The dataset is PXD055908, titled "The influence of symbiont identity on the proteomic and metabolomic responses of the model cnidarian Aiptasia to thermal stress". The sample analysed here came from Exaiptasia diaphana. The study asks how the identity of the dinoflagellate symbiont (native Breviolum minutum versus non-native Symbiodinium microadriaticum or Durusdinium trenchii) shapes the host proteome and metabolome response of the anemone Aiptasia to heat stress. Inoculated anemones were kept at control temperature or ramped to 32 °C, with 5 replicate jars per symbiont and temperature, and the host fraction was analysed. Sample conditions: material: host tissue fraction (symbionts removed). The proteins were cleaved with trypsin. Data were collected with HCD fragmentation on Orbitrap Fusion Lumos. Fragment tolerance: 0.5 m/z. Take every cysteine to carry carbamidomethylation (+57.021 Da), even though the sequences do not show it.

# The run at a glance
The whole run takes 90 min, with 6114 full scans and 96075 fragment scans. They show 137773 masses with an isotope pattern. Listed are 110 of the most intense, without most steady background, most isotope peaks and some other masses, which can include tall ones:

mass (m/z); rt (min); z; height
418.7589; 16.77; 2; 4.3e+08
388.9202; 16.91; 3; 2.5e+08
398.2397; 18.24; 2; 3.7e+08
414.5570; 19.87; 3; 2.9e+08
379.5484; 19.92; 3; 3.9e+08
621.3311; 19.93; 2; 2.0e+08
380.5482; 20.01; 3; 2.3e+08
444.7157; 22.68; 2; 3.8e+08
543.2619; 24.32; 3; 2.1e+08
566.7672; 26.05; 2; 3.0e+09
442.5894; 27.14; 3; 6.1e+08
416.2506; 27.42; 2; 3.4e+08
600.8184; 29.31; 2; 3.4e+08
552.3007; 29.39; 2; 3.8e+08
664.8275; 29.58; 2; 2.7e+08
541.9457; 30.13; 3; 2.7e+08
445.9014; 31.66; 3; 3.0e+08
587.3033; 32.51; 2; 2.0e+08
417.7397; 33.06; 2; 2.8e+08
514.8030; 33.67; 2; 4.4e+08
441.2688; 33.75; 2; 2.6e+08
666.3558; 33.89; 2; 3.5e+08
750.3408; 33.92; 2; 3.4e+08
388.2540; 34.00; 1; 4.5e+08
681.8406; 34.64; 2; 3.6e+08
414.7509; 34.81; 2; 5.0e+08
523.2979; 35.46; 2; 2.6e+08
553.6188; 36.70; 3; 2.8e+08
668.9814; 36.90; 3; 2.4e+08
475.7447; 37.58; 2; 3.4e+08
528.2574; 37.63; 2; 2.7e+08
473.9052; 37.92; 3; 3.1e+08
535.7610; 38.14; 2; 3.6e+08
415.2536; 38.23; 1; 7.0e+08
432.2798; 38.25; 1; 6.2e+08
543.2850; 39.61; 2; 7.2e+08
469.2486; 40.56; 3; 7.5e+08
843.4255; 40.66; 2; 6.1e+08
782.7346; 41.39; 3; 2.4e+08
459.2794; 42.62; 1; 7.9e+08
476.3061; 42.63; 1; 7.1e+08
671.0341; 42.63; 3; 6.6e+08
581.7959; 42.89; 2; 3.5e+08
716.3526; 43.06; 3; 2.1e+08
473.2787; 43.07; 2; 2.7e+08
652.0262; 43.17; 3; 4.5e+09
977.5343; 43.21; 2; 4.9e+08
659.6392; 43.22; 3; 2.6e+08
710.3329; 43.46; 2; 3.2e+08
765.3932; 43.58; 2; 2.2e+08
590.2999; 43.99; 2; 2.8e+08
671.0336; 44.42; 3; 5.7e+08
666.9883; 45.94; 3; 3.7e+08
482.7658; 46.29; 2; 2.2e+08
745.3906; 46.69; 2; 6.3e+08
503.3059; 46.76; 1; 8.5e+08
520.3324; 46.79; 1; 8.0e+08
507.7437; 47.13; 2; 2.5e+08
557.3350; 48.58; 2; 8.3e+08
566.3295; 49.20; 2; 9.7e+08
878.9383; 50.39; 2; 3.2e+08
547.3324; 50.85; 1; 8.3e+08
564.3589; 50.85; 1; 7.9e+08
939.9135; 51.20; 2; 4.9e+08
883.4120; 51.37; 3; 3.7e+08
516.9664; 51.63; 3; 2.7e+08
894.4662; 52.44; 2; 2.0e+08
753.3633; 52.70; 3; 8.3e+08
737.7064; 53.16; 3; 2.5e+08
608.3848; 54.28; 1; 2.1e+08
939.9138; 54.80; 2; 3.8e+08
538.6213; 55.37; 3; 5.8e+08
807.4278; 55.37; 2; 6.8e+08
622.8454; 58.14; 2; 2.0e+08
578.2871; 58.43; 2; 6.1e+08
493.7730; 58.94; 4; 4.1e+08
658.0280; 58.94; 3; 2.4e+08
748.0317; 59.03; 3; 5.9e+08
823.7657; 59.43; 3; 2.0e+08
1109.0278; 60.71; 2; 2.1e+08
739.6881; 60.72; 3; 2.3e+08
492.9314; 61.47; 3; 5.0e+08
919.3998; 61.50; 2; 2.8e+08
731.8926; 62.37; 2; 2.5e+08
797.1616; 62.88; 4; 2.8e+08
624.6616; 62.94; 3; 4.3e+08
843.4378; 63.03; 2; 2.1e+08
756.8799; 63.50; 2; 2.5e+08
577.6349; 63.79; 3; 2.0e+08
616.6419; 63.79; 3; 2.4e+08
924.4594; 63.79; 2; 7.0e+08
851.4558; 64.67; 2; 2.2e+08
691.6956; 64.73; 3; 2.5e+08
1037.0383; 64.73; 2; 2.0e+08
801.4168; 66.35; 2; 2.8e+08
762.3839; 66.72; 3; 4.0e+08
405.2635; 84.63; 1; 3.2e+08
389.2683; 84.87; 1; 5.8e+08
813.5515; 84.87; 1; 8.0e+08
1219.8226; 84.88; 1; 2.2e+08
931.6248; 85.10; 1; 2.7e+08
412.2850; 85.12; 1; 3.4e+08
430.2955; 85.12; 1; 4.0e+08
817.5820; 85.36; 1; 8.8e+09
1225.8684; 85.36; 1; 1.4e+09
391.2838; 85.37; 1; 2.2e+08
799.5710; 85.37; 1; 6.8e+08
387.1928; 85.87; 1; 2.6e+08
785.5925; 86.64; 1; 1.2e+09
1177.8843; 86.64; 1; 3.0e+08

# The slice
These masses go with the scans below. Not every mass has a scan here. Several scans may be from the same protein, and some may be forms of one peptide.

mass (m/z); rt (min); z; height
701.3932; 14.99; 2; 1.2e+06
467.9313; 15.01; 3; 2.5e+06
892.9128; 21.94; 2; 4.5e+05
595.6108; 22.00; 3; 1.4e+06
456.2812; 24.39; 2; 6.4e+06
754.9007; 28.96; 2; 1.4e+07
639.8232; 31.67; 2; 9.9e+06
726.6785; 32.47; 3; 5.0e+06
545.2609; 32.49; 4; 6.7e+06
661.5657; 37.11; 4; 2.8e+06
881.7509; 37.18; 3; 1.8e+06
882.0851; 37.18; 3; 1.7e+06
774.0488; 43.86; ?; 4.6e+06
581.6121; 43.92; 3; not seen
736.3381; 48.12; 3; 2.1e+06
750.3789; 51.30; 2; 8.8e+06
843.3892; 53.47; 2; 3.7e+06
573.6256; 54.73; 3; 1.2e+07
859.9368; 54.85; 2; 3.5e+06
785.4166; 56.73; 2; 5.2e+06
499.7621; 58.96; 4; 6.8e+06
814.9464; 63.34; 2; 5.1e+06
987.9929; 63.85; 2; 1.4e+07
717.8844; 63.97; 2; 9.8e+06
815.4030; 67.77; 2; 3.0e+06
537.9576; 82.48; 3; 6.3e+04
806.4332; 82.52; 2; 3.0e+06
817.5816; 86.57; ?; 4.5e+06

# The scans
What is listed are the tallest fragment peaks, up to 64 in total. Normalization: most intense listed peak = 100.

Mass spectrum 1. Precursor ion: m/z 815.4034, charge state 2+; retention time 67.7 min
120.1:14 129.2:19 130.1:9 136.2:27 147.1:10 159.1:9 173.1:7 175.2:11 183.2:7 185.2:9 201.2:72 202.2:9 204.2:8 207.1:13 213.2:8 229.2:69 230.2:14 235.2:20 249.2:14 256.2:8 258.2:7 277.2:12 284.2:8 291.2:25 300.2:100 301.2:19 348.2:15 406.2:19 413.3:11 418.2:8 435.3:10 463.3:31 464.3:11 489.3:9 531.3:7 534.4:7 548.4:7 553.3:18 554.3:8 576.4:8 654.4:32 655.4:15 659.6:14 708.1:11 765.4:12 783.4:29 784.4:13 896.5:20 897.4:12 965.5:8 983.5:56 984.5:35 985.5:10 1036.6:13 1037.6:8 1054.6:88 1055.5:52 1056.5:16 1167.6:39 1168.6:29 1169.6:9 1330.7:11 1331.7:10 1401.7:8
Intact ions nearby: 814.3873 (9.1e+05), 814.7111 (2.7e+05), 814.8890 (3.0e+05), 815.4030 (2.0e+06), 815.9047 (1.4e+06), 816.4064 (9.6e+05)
Best hit: DIAYLASLETFDSGK
Match confidence: 0.99
Interpreted peaks: y1 +K 147.1, y2 +G 204.2, y3 +S 291.2, y4 +D 406.2, y5 +F 553.3, y6 +T 654.4, y7 +E 783.4, y8 +L 896.5, y9 +S 983.5, y10 +A 1054.6, y11 +L 1167.6, y12 +Y 1330.7, y13 +A 1401.7, b2 +DI 229.2, b3 +A 300.2, b4 +Y 463.3, b5 +L 576.4, y1-H2O 129.2, y7-H2O 765.4, y9-H2O 965.5, y10-H2O 1036.6, a2 201.2, a4 435.3, a5 548.4, immonium F 120.1, immonium Y 136.2, b4 13C 464.3, y5 13C 554.3, y6 13C 655.4, y7 13C 784.4, y8 13C 897.4, y9 13C 984.5, y10 13C 1055.5, y11 13C 1168.6, y12 13C 1331.7

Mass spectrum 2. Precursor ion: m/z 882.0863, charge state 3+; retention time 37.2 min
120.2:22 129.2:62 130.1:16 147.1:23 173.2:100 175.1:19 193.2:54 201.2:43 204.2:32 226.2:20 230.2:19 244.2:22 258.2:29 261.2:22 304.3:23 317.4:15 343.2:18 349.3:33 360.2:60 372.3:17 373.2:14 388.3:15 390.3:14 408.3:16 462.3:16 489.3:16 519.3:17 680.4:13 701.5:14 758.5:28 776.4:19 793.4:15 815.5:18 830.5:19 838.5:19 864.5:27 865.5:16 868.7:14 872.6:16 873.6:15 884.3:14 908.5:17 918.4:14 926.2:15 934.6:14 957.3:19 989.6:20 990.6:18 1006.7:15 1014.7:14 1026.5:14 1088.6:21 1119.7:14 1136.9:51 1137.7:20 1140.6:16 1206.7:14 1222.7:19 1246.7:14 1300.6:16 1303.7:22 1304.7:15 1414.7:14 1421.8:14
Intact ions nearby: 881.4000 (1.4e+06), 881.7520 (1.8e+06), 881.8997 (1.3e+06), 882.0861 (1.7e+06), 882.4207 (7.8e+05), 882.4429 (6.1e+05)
Best hit: TVGNPFDKNTEHGPQIDQEQFNK with an M+1 precursor
Match confidence: 0.95
Interpreted peaks: y1 +K 147.1, y2 +N 261.2, y3 +F 408.3, y6 +QEQ 793.4, y7 +D 908.5, y10 +PQI 1246.7, y11 +G 1303.7, y16^2 957.3, y17^2 +D 1014.7, y19^2 +PF 1136.9, b2 +TV 201.2, b3 +G 258.2, b4 +N 372.3, b16^2 868.7, b17^2 +D 926.2, y1-H2O 129.2, y2-NH3 244.2, y3-H2O 390.3, y4-NH3 519.3, a2 173.2, a3 230.2, y13-H2O^2 or y6-NH3 776.4, immonium F 120.2, y11 13C 1304.7

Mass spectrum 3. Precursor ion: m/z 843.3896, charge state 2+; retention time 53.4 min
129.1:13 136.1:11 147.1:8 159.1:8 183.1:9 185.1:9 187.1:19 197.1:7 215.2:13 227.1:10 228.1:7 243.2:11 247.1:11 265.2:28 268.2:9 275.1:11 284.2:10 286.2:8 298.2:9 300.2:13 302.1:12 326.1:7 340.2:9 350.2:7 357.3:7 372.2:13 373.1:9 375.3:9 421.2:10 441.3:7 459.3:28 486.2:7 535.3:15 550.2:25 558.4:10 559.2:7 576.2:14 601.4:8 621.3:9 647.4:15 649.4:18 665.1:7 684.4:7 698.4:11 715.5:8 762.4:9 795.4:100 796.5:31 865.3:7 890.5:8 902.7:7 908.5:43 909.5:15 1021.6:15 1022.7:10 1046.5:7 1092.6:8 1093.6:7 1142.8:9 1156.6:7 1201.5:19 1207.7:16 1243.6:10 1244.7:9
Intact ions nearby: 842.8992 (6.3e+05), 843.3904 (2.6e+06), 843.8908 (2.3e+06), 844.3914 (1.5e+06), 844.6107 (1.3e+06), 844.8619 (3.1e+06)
Best hit: EYGEDALLPYCEVK
Match confidence: 0.99
Interpreted peaks: y1 +K 147.1, y3 +EV 375.3, y4 +C 535.3, y5 +Y 698.4, y6 +P 795.4, y7 +L 908.5, y8 +L 1021.6, y9 +A 1092.6, y10 +D 1207.7, b3 +EYG 350.2, b6 +EDA 665.1, y1-H2O 129.1, y3-H2O 357.3, y7-H2O 890.5, b2-H2O 275.1, b5-H2O 576.2, b6-H2O 647.4, a2 265.2, immonium Y 136.1, y6 13C 796.5, y7 13C 909.5, y8 13C 1022.7, y9 13C 1093.6

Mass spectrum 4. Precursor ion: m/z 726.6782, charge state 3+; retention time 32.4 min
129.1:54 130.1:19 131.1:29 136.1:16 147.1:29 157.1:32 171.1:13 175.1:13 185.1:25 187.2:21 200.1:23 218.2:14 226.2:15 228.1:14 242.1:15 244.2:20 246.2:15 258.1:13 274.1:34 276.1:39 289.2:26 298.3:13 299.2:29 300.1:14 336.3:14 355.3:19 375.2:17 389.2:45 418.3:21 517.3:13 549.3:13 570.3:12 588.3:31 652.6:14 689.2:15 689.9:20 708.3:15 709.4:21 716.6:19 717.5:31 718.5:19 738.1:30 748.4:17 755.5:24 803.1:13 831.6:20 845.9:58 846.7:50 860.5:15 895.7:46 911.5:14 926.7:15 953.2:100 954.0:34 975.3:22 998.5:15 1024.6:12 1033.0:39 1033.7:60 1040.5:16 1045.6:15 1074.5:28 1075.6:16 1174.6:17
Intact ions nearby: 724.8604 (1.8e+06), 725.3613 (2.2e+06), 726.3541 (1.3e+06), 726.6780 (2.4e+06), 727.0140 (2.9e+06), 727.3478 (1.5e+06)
Best hit: ICDVSEGDKEDVDKAVEAAK
Match confidence: 0.99
Interpreted peaks: y1 +K 147.1, y2 +A 218.2, y3 +A 289.2, y4 +E 418.3, y5 +V 517.3, y7 +KA 716.6, y10 +DVD 1045.6, y11 +E 1174.6, y13^2 +DK 709.4, y14^2 +G 738.1, y16^2 +SE 845.9, y17^2 +V 895.7, y18^2 +D 953.2, y19^2 +C 1033.0, y19^3 689.2, b2 +IC 274.1, b3 +D 389.2, y1-H2O 129.1, y2-H2O 200.1, y6-H2O 570.3, a2 246.2, y6 or y11^2 588.3, b15^2 or y8 831.6

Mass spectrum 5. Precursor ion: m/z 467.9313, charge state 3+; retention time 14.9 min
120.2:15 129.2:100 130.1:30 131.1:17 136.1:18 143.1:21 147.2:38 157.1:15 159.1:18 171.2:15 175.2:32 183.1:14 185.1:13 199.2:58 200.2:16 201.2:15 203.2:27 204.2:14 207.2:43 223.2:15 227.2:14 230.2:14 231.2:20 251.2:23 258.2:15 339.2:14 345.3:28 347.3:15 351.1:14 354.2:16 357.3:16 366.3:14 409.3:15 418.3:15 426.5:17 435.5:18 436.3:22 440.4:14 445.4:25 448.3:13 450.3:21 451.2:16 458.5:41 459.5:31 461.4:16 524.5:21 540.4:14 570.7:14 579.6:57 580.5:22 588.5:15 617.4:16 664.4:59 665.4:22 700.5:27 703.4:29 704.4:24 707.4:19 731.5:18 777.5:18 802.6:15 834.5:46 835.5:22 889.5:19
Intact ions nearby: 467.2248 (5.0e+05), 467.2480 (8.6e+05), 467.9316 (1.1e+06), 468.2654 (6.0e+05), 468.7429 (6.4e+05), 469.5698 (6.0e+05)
Best hit: LIQSASANSNLKR
Match confidence: 0.99
Interpreted peaks: y1 +R 175.2, y5 617.4, y6 +N 731.5, y6^2 366.3, y7 +A 802.6, y8 +S 889.5, y8^2 445.4, y10^2 +SA 524.5, y11^2 +Q 588.5, b2 +LI 227.2, y1-H2O 157.1, a2 199.2

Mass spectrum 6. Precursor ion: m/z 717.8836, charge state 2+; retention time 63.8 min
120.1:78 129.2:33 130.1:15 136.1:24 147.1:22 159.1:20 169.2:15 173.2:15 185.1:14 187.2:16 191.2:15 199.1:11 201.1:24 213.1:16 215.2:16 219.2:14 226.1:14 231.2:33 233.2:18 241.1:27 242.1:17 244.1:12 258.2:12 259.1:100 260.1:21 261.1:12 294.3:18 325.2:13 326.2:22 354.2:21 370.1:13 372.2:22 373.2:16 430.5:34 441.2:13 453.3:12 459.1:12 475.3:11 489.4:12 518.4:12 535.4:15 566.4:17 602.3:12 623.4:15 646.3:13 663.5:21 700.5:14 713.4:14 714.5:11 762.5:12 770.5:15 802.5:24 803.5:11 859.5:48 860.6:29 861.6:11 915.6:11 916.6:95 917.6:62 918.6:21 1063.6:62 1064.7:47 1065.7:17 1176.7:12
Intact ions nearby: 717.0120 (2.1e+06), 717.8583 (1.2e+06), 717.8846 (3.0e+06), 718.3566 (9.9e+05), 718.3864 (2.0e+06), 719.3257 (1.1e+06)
Best hit: EEIFGPVQQIFK
Match confidence: 0.99
Interpreted peaks: y1 +K 147.1, y2 +F 294.3, y4 +QI 535.4, y5 +Q 663.5, y6 +V 762.5, y7 +P 859.5, y7^2 430.5, y8 +G 916.6, y8^2 459.1, y9 +F 1063.6, y10 +I 1176.7, b2 +EE 259.1, b3 +I 372.2, y1-H2O 129.2, b2-H2O 241.1, b3-H2O 354.2, a2 231.2, immonium F 120.1, y7 13C 860.6, y8 13C 917.6, y9 13C 1064.7

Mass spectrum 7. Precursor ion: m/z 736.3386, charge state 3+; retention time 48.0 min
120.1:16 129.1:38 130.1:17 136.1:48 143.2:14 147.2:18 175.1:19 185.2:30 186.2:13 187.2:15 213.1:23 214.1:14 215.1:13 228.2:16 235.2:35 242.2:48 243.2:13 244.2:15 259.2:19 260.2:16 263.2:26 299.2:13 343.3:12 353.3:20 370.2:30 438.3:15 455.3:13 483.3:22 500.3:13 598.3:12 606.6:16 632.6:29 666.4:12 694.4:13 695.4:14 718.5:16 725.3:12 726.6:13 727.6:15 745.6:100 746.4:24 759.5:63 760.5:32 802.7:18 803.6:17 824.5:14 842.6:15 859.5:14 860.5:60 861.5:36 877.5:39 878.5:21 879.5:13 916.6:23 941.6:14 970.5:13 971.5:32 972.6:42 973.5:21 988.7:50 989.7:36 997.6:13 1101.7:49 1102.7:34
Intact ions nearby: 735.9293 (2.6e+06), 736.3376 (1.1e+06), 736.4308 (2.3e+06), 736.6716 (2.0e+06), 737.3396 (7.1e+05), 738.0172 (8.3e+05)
Best hit: VYINLDPEGPHSCGYCGLR
Match confidence: 0.90
Interpreted peaks: y1 +R 175.1, y6 725.3, y8 +SC 972.6, y11^2 +GPH 632.6, y13^2 +PE 745.6, y14^2 +D 802.7, y15^2 +L 859.5, y16^2 +N 916.6, b2 +VY 263.2, b6 718.5, a2 235.2, immonium Y 136.1, y8 13C 973.5

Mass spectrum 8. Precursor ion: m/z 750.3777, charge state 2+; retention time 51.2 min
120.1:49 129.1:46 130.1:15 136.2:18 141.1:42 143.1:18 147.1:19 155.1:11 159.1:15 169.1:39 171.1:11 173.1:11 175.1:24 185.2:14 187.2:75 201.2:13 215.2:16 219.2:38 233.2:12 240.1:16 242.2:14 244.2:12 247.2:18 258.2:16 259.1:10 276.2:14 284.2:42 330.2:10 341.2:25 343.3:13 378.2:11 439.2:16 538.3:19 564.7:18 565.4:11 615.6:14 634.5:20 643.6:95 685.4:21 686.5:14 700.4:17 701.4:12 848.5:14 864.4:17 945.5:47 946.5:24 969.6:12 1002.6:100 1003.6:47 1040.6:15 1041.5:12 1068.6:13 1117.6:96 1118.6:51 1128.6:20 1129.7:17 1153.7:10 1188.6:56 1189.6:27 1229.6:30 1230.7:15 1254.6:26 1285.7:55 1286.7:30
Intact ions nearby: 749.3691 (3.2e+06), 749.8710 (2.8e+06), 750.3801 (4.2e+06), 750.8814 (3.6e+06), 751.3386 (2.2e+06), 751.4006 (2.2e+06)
Best hit: TIPADGPYFVYTR
Match confidence: 0.99
Interpreted peaks: y1 +R 175.1, y2 +T 276.2, y3 +Y 439.2, y4 +V 538.3, y5 +F 685.4, y6 +Y 848.5, y7 +P 945.5, y8 +G 1002.6, y9 +D 1117.6, y10 +A 1188.6, y11 +P 1285.7, y11^2 643.6, b2 +TI 215.2, y2-H2O 258.2, a2 187.2, a3 284.2, immonium F 120.1, immonium Y 136.2, y7 13C 946.5, y8 13C 1003.6, y9 13C 1118.6, y10 13C 1189.6, y11 13C 1286.7

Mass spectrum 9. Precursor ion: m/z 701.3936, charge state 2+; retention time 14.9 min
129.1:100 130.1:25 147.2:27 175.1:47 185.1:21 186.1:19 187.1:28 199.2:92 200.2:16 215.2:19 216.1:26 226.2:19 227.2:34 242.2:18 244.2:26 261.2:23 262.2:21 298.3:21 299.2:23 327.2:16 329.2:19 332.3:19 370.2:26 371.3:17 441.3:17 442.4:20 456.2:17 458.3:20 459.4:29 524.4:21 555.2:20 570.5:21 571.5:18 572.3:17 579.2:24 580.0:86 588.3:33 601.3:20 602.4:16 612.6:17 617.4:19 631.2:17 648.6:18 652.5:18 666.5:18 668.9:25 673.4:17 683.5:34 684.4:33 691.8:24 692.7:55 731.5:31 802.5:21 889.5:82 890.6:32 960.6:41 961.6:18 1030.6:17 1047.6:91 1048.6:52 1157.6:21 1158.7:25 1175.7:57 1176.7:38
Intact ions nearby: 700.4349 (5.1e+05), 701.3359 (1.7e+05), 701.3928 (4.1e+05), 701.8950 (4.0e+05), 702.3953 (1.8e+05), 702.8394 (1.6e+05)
The same neutral mass as scan 5, in a different charge state and at about the same time. The peaks in common include scan 5's b2, y1, y5, y6, y7, y8, y10^2 and y11^2.
Best hit: LIQSASANSNLKR
Match confidence: 0.99
Interpreted peaks: y1 +R 175.1, y5 617.4, y6 +N 731.5, y7 +A 802.5, y8 +S 889.5, y9 +A 960.6, y10 +S 1047.6, y10^2 524.4, y11 +Q 1175.7, y11^2 588.3, b2 +LI 227.2, b4 +QS 442.4, y10-NH3 1030.6, y11-NH3 1158.7, a2 199.2, a3 327.2, precursor-H2O^2 692.7, y8 13C 890.6, y9 13C 961.6, y10 13C 1048.6, y11 13C 1176.7

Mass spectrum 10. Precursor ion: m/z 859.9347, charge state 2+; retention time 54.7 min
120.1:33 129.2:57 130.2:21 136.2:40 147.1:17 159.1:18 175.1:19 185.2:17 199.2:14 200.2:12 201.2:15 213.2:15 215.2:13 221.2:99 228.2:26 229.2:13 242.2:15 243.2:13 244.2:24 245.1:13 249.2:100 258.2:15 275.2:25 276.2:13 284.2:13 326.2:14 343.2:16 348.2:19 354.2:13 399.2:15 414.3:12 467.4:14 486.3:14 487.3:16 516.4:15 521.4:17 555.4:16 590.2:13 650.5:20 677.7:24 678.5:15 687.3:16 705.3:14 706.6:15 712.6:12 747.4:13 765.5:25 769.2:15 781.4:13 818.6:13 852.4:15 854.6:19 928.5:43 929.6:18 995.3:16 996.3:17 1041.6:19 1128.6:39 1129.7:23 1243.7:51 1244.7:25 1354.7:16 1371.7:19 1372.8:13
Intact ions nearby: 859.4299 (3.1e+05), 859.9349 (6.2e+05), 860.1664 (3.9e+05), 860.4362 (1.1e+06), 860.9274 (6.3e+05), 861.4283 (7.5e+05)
Best hit: TFVQDSIYDEFVKK
Match confidence: 0.99
Interpreted peaks: y1 +K 147.1, y2 +K 275.2, y4 +FV 521.4, y5 +E 650.5, y6 +D 765.5, y7 +Y 928.5, y8 +I 1041.6, y9 +S 1128.6, y10 +D 1243.7, y11 +Q 1371.7, b2 +TF 249.2, b3 +V 348.2, y1-H2O 129.2, y2-NH3 258.2, y6-H2O 747.4, y11-NH3 1354.7, a2 221.2, immonium F 120.1, immonium Y 136.2, y7 13C 929.6, y9 13C 1129.7, y10 13C 1244.7, y11 13C 1372.8

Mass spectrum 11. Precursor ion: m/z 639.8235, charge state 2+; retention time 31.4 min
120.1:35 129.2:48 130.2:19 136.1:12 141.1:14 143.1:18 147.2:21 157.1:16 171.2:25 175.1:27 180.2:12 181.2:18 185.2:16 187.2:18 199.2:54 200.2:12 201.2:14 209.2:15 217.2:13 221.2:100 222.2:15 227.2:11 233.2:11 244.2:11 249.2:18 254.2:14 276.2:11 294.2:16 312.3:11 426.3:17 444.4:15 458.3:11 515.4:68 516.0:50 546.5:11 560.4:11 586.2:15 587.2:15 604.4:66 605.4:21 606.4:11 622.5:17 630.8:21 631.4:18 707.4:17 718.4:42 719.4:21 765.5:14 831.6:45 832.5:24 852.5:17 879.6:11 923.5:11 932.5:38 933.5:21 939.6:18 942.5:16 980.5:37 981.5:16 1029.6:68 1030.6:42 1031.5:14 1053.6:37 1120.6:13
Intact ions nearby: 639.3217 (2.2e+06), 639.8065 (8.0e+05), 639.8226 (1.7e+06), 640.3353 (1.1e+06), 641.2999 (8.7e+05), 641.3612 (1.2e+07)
Best hit: TFPTINPSSGEK with an M+1 precursor
Match confidence: 0.99
Interpreted peaks: y1 +K 147.2, y2 +E 276.2, y6 604.4, y7 +N 718.4, y8 +I 831.6, y9 +T 932.5, y10 +P 1029.6, y10^2 515.4, b2 +TF 249.2, b5 +PTI 560.4, y1-H2O 129.2, a2 221.2, immonium F 120.1, y6 13C 605.4, y7 13C 719.4, y8 13C 832.5, y9 13C 933.5, y10 13C 1030.6

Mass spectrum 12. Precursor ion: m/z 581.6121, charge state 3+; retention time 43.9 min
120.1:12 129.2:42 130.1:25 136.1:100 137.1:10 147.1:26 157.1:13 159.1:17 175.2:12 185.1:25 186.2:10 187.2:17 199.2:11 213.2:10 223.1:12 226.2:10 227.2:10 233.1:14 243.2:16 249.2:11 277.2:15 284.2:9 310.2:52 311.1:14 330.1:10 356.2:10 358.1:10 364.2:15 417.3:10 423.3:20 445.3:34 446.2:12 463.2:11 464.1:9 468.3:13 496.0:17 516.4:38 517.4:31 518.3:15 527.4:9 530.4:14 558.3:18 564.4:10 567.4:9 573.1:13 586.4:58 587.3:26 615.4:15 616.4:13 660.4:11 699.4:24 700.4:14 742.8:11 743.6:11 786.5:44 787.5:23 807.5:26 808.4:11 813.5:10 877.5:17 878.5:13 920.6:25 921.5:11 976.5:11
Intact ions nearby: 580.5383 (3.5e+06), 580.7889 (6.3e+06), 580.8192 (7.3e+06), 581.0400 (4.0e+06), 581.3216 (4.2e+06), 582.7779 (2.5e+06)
Best hit: EEPGDNEYEILHGLK
Match confidence: 0.60
Competing matches: another sequence or form (0.40)
Interpreted peaks: y1 +K 147.1, y5 567.4, y14^2 807.5, b3 +EEP 356.2, y1-H2O 129.2, y2-NH3 243.2, y13^2 or b13^2 742.8, immonium Y 136.1

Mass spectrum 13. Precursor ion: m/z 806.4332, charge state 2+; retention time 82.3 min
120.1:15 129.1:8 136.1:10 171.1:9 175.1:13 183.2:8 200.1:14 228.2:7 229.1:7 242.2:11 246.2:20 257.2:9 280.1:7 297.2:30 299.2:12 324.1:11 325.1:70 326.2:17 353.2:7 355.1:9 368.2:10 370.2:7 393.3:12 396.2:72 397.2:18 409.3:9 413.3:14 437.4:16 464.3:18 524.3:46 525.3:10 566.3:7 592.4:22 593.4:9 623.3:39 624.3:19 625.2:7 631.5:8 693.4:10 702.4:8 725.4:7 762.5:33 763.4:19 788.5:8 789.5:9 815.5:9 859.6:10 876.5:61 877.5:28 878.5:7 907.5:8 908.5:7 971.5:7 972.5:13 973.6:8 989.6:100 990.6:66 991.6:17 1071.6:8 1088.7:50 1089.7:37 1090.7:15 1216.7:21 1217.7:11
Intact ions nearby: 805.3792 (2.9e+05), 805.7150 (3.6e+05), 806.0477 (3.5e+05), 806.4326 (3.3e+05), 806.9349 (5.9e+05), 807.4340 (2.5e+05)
Best hit: [Gln->pyro-Glu]-QNVAQVLNGIQAFAR
Match confidence: 0.99
Interpreted peaks: y1 +R 175.1, y2 +A 246.2, y3 +F 393.3, y4 +A 464.3, y5 +Q 592.4, y7 +GI 762.5, y8 +N 876.5, y9 +L 989.6, y10 +V 1088.7, y11 +Q 1216.7, b3 +[Gln->pyro-Glu]-QNV 325.1, b4 +A 396.2, b5 +Q 524.3, b6 +V 623.3, b9 +LNG 907.5, y2-H2O 228.2, y8-NH3 859.6, y9-H2O 971.5, y9-NH3 972.5, y10-NH3 1071.6, a3 297.2, a4 368.2, immonium F 120.1, b4 13C 397.2, b5 13C 525.3, y5 13C 593.4, b6 13C 624.3, y7 13C 763.4, y8 13C 877.5, y9-NH3 13C 973.6, y9 13C 990.6, y10 13C 1089.7, y11 13C 1217.7

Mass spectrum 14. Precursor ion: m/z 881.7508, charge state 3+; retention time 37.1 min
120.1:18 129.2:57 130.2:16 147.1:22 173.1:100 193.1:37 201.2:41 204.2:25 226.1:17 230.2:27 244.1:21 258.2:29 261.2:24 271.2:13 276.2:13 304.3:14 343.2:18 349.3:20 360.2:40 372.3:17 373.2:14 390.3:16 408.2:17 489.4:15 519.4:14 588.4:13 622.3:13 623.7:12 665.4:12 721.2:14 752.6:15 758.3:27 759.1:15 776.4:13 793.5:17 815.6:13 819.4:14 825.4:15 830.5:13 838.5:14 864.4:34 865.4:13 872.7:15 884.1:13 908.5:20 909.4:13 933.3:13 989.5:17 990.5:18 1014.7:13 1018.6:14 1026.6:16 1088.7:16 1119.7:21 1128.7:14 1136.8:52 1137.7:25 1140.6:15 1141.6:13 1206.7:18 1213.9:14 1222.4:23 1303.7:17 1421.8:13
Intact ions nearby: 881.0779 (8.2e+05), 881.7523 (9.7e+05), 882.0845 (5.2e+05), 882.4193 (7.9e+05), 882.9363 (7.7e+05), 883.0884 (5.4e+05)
Best hit: TVGNPFDKNTEHGPQIDQEQFNK
Match confidence: 0.99
Interpreted peaks: y1 +K 147.1, y2 +N 261.2, y3 +F 408.2, y5 +EQ 665.4, y6 +Q 793.5, y7 +D 908.5, y11 1303.7, y12^2 +H 721.2, y17^2 1014.7, y19^2 +PF 1136.8, y19^3 758.3, y21^2 +GN 1222.4, b2 +TV 201.2, b3 +G 258.2, b4 +N 372.3, y1-H2O 129.2, y2-NH3 244.1, y3-H2O 390.3, y15-H2O^2 884.1, a2 173.1, a3 230.2, a6 588.4, y6-NH3 or y13-H2O^2 776.4, immonium F 120.1, y7 13C 909.4

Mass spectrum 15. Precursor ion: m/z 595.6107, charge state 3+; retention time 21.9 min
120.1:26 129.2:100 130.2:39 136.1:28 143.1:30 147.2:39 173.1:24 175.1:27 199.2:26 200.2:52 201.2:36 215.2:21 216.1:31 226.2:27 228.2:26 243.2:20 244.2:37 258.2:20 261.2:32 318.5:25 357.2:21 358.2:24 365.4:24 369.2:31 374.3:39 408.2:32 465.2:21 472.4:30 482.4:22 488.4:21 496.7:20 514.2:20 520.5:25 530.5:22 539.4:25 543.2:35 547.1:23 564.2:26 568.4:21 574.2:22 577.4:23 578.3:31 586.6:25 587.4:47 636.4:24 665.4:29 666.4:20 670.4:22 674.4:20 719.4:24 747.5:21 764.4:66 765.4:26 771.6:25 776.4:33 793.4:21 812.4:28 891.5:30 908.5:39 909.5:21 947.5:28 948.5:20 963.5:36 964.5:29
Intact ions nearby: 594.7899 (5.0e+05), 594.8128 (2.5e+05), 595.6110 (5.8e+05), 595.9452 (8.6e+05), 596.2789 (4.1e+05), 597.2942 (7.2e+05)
Against scan 14, the neutral mass is about 858.42 Da lighter. Shared peaks include that scan's y1, y2, y3, y5, y6 and y7.
Best hit: NTEHGPQIDQEQFNK
Match confidence: 0.99
Interpreted peaks: y1 +K 147.2, y2 +N 261.2, y3 +F 408.2, y5 +EQ 665.4, y6 +Q 793.4, y7 +D 908.5, b2 +NT 216.1, b5 +EHG 539.4, b6 +P 636.4, b7 +Q 764.4, b9^2 +ID 496.7, y1-H2O 129.2, y2-H2O 243.2, b2-NH3 199.2, b4-NH3 465.2, y6-NH3 or y13-H2O^2 776.4, immonium F 120.1, b7 13C 765.4, y7 13C 909.5

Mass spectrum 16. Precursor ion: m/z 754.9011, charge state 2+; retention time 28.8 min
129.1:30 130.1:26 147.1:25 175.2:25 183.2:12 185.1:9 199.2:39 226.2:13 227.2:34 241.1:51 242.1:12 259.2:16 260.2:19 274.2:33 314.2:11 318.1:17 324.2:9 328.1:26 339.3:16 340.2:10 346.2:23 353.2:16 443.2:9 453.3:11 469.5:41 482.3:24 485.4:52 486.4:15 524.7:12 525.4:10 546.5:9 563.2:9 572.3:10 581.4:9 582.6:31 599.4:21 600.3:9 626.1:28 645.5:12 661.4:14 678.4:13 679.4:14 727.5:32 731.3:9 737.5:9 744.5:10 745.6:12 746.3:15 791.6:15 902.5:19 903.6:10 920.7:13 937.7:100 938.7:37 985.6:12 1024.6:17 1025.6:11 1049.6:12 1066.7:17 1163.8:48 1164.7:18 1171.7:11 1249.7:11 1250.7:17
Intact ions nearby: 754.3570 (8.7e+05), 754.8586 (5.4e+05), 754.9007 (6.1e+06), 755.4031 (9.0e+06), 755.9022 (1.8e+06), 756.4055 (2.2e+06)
Best hit: [Acetyl]-SESPEPIKNPQIK
Match confidence: 0.99
Interpreted peaks: y1 +K 147.1, y2 +I 260.2, y4 +PQ 485.4, y5 +N 599.4, y6 +K 727.5, y8 +PI 937.7, y8^2 469.5, y9 +E 1066.7, y10 +P 1163.8, y10^2 582.6, y11 +S 1250.7, y11^2 626.1, b2 +[Acetyl]-SE 259.2, b3 +S 346.2, b4 +P 443.2, b5 +E 572.3, b9 1024.6, b11 +PQ 1249.7, y1-H2O 129.1, y5-H2O 581.4, y8-NH3 920.7, b2-H2O 241.1, b3-H2O 328.1, a3 318.1, y4 13C 486.4, y5 13C 600.3, y8 13C 938.7, b9 13C 1025.6, y10 13C 1164.7

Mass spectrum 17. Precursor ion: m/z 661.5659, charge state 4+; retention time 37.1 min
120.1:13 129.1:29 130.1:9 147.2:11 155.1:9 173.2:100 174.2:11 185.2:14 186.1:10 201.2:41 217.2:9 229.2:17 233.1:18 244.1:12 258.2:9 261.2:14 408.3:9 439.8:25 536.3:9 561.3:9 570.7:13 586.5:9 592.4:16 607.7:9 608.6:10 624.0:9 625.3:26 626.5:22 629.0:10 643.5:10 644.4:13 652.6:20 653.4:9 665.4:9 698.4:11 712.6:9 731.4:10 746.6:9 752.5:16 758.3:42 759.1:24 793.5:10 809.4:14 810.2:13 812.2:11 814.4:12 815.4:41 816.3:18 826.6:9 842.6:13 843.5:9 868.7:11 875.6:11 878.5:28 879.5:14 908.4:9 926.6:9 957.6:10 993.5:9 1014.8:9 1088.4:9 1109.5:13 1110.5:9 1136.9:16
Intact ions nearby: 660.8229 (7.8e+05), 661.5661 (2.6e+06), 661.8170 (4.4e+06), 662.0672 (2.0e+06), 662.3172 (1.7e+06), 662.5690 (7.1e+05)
The same neutral mass as scan 14, at another charge and at about the same time. Shared peaks include scan 14's y2, y3, y5, y6, y7, y17^2, y19^2 and y19^3.
Best hit: TVGNPFDKNTEHGPQIDQEQFNK
Match confidence: 0.99
Interpreted peaks: y1 +K 147.2, y2 +N 261.2, y3 +F 408.3, y4 +Q 536.3, y5 +E 665.4, y6 +Q 793.5, y7 +D 908.4, y10^2 +PQI 624.0, y11^2 +G 652.6, y17^2 1014.8, y18^2 +F 1088.4, y19^2 +P 1136.9, y19^3 758.3, y21^3 +GN 815.4, b2 +TV 201.2, b3 +G 258.2, b7 731.4, b15^2 812.2, b16^2 +I 868.7, y1-H2O 129.1, y2-NH3 244.1, a2 173.2, immonium F 120.1

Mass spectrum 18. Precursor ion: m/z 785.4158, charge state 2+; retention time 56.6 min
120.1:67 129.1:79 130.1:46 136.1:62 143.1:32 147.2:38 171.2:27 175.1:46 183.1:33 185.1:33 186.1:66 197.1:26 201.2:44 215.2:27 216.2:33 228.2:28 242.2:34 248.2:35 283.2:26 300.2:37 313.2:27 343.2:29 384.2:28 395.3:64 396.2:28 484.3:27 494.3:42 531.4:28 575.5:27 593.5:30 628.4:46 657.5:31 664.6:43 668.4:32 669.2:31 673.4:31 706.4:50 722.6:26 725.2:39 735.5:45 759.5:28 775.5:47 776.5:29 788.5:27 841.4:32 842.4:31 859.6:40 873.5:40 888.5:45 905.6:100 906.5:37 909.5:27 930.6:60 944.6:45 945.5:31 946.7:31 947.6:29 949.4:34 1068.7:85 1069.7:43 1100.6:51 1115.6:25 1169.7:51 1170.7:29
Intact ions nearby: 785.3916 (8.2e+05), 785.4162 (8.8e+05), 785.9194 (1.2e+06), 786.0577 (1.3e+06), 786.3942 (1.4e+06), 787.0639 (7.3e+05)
Best hit: ANNTTYGLAAVVFTK
Match confidence: 0.99
Interpreted peaks: y1 +K 147.2, y2 +T 248.2, y3 +F 395.3, y4 +V 494.3, y5 +V 593.5, y7 +AA 735.5, y9 +GL 905.6, y10 +Y 1068.7, y11 +T 1169.7, b2 +AN 186.1, b3 +N 300.2, y1-H2O 129.1, y5-H2O 575.5, b3-NH3 283.2, b4-NH3 384.2, b5-H2O 484.3, immonium F 120.1, immonium Y 136.1, y10 13C 1069.7, y11 13C 1170.7

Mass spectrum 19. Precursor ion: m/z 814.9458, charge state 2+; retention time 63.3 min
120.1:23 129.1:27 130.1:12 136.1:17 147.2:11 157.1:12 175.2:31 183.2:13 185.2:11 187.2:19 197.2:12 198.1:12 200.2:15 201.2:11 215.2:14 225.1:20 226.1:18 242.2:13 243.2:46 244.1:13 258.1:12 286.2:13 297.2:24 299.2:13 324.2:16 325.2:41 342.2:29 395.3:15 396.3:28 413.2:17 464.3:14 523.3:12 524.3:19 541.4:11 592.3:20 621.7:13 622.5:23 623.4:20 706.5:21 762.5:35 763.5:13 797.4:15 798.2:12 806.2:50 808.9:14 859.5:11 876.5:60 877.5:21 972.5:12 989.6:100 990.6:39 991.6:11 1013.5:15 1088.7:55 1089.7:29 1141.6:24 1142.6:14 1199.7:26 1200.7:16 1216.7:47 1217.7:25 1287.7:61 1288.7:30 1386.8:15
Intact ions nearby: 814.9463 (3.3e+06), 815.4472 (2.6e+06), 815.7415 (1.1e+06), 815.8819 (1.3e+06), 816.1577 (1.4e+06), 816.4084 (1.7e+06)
Relative to scan 13, this peptide measures about 17.03 Da heavier. Shared peaks include scan 13's y1, y4, y5, y7, y8, y9, y10 and y11. Moved by the same mass: scan 13's b3 to 342.2, b4 to 413.2, b5 to 541.4.
Best hit: QNVAQVLNGIQAFAR
Match confidence: 0.99
Interpreted peaks: y1 +R 175.2, y4 +AFA 464.3, y5 +Q 592.3, y7 +GI 762.5, y8 +N 876.5, y9 +L 989.6, y10 +V 1088.7, y11 +Q 1216.7, y12 +A 1287.7, y13 +V 1386.8, b2 +QN 243.2, b3 +V 342.2, b4 +A 413.2, b5 +Q 541.4, y1-H2O 157.1, y8-NH3 859.5, y9-NH3 972.5, y11-NH3 1199.7, b2-H2O 225.1, b3-H2O 324.2, b3-NH3 325.2, b4-H2O 395.3, b4-NH3 396.3, b5-H2O 523.3, b5-NH3 524.3, b6-H2O 622.5, a2 215.2, precursor-H2O^2 806.2, immonium F 120.1, y7 13C 763.5, y8 13C 877.5, y9 13C 990.6, y10 13C 1089.7, y11-NH3 13C 1200.7, y11 13C 1217.7, y12 13C 1288.7

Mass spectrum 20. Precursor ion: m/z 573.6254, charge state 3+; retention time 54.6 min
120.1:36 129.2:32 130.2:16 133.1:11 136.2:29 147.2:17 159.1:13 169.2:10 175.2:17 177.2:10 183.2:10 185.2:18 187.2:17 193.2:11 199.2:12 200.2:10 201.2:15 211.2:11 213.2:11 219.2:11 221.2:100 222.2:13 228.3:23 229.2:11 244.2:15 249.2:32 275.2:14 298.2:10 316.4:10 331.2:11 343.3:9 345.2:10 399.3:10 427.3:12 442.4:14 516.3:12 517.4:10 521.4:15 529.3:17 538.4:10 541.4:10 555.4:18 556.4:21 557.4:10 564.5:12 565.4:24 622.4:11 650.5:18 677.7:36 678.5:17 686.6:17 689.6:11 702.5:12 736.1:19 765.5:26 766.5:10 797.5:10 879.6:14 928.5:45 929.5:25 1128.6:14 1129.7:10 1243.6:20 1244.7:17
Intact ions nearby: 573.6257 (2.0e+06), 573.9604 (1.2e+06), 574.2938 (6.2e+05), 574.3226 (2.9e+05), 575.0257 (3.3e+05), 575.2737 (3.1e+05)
The same neutral mass as scan 10, in a different charge state and at about the same time. Recurring here: scan 10's y1, y2, y4, y5, y6, y7, y9 and y10.
Best hit: TFVQDSIYDEFVKK
Match confidence: 0.99
Interpreted peaks: y1 +K 147.2, y2 +K 275.2, y4 +FV 521.4, y5 +E 650.5, y6 +D 765.5, y7 +Y 928.5, y9 +SI 1128.6, y10 +D 1243.6, y10^2 622.4, y11^2 +Q 686.6, y12^2 +V 736.1, b2 +TF 249.2, y1-H2O 129.2, a2 221.2, immonium F 120.1, immonium Y 136.2, y6 13C 766.5, y7 13C 929.5, y9 13C 1129.7, y10 13C 1244.7

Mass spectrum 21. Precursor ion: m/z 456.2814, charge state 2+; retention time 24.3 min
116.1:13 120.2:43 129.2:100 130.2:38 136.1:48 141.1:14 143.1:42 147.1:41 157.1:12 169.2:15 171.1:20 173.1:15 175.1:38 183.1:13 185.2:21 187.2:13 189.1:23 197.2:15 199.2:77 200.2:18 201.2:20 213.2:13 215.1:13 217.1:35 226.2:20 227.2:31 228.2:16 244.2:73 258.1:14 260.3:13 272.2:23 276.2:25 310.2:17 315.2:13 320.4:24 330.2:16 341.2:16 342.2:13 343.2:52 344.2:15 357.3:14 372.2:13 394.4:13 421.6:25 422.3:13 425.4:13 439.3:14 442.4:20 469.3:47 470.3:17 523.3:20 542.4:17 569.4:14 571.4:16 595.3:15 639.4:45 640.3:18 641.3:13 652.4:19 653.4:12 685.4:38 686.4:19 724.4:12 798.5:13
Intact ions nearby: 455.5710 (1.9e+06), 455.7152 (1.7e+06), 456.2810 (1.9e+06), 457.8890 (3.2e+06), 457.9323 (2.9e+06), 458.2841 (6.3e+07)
Best hit: IINEVVPK
Match confidence: 0.99
Interpreted peaks: y1 +K 147.1, y2 +P 244.2, y3 +V 343.2, y4 +V 442.4, y5 +E 571.4, y6 +N 685.4, y7 +I 798.5, b2 +II 227.2, b3 +N 341.2, b5 +EV 569.4, y1-H2O 129.2, y2-H2O 226.2, a2 199.2, y6 13C 686.4

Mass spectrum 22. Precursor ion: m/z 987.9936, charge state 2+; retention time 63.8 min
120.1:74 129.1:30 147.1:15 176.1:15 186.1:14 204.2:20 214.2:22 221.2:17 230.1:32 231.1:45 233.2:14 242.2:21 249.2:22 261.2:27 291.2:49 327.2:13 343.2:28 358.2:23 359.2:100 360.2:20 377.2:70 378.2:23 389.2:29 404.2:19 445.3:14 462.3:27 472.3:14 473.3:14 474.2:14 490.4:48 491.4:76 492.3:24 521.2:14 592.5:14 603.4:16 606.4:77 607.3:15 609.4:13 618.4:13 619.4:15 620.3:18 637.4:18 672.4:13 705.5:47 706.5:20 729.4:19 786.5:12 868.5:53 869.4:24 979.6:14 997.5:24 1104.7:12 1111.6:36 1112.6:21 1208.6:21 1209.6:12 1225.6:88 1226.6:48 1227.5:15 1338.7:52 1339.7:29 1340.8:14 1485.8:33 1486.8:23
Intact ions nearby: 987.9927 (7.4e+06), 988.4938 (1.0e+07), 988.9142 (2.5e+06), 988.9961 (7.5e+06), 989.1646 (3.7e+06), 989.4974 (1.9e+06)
Best hit: FTQLFINNEYVDSLSGK
Match confidence: 0.99
Interpreted peaks: y1 +K 147.1, y2 +G 204.2, y3 +S 291.2, y4 +L 404.2, y5 +S 491.4, y6 +D 606.4, y7 +V 705.5, y8 +Y 868.5, y9 +E 997.5, y10 +N 1111.6, y11 +N 1225.6, y12 +I 1338.7, y13 +F 1485.8, b2 +FT 249.2, b3 +Q 377.2, b4 +L 490.4, b5 +F 637.4, y1-H2O 129.1, y2-H2O 186.1, y5-NH3 474.2, y11-NH3 1208.6, b2-H2O 231.1, b3-H2O 359.2, b4-H2O 472.3, b4-NH3 473.3, b5-H2O 619.4, b5-NH3 620.3, a2 221.2, a4 462.3, a5 609.4, b3 13C 378.2, y5 13C 492.3, y6 13C 607.3, y7 13C 706.5, y8 13C 869.4, y10 13C 1112.6, y11-NH3 13C 1209.6, y11 13C 1226.6, y12 13C 1339.7, y13 13C 1486.8

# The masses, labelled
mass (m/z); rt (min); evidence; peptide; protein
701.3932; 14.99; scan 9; LIQSASANSNLKR; Aldehyde dehydrogenase domain-containing protein (A0A913WTF7)
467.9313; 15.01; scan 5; LIQSASANSNLKR; Aldehyde dehydrogenase domain-containing protein (A0A913WTF7)
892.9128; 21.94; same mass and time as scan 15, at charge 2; NTEHGPQIDQEQFNK; Aldehyde dehydrogenase domain-containing protein (A0A913WTF7)
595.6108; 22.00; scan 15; NTEHGPQIDQEQFNK; Aldehyde dehydrogenase domain-containing protein (A0A913WTF7)
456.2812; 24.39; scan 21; IINEVVPK; Calponin-homology (CH) domain-containing protein (A0A913YXD0)
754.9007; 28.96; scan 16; [Acetyl]-SESPEPIKNPQIK; Aldehyde dehydrogenase domain-containing protein (A0A913WTF7)
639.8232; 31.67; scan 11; TFPTINPSSGEK with an M+1 precursor; Aldehyde dehydrogenase domain-containing protein (A0A913WTF7)
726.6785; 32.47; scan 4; ICDVSEGDKEDVDKAVEAAK; Aldehyde dehydrogenase domain-containing protein (A0A913WTF7)
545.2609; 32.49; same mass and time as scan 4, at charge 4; ICDVSEGDKEDVDKAVEAAK; Aldehyde dehydrogenase domain-containing protein (A0A913WTF7)
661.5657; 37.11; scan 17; TVGNPFDKNTEHGPQIDQEQFNK; Aldehyde dehydrogenase domain-containing protein (A0A913WTF7)
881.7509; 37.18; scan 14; TVGNPFDKNTEHGPQIDQEQFNK; Aldehyde dehydrogenase domain-containing protein (A0A913WTF7)
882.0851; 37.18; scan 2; TVGNPFDKNTEHGPQIDQEQFNK with an M+1 precursor; Aldehyde dehydrogenase domain-containing protein (A0A913WTF7)
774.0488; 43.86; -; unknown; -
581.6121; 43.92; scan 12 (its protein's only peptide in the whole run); EEPGDNEYEILHGLK (uncertain); Glutathione peroxidase (A0A913Y999), if the peptide is right (rests on one peptide)
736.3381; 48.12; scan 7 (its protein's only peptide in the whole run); VYINLDPEGPHSCGYCGLR; NADH dehydrogenase [ubiquinone] iron-sulfur protein 6, mitochondrial (A0A913WUN0) (rests on one peptide)
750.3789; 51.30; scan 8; TIPADGPYFVYTR; Aldehyde dehydrogenase domain-containing protein (A0A913WTF7)
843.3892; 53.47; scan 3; EYGEDALLPYCEVK; Aldehyde dehydrogenase domain-containing protein (A0A913WTF7)
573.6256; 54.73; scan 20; TFVQDSIYDEFVKK; Aldehyde dehydrogenase domain-containing protein (A0A913WTF7)
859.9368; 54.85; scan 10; TFVQDSIYDEFVKK; Aldehyde dehydrogenase domain-containing protein (A0A913WTF7)
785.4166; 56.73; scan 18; ANNTTYGLAAVVFTK; Aldehyde dehydrogenase domain-containing protein (A0A913WTF7)
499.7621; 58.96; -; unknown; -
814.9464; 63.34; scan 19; QNVAQVLNGIQAFAR; Calponin-homology (CH) domain-containing protein (A0A913YXD0)
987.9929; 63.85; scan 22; FTQLFINNEYVDSLSGK; Aldehyde dehydrogenase domain-containing protein (A0A913WTF7)
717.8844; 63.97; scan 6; EEIFGPVQQIFK; Aldehyde dehydrogenase domain-containing protein (A0A913WTF7)
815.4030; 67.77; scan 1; DIAYLASLETFDSGK; Aldehyde dehydrogenase domain-containing protein (A0A913WTF7)
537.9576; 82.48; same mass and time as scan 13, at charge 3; [Gln->pyro-Glu]-QNVAQVLNGIQAFAR; Calponin-homology (CH) domain-containing protein (A0A913YXD0)
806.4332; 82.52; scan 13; [Gln->pyro-Glu]-QNVAQVLNGIQAFAR; Calponin-homology (CH) domain-containing protein (A0A913YXD0)
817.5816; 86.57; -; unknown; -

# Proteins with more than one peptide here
- Scans 1, 2, 3, 4, 5, 6, 8, 9, 10, 11, 14, 15, 16, 17, 18, 20 and 22: 13 peptides of Aldehyde dehydrogenase domain-containing protein (A0A913WTF7). These scans cover residues 2-63, 94-108, 138-150, 247-259, 303-316, 325-347, 393-404, 415-429 and 471-484 of its 495 residues.
- Scans 13, 19 and 21: 2 peptides of Calponin-homology (CH) domain-containing protein (A0A913YXD0). These scans cover residues 91-98 and 147-161 of its 196 residues.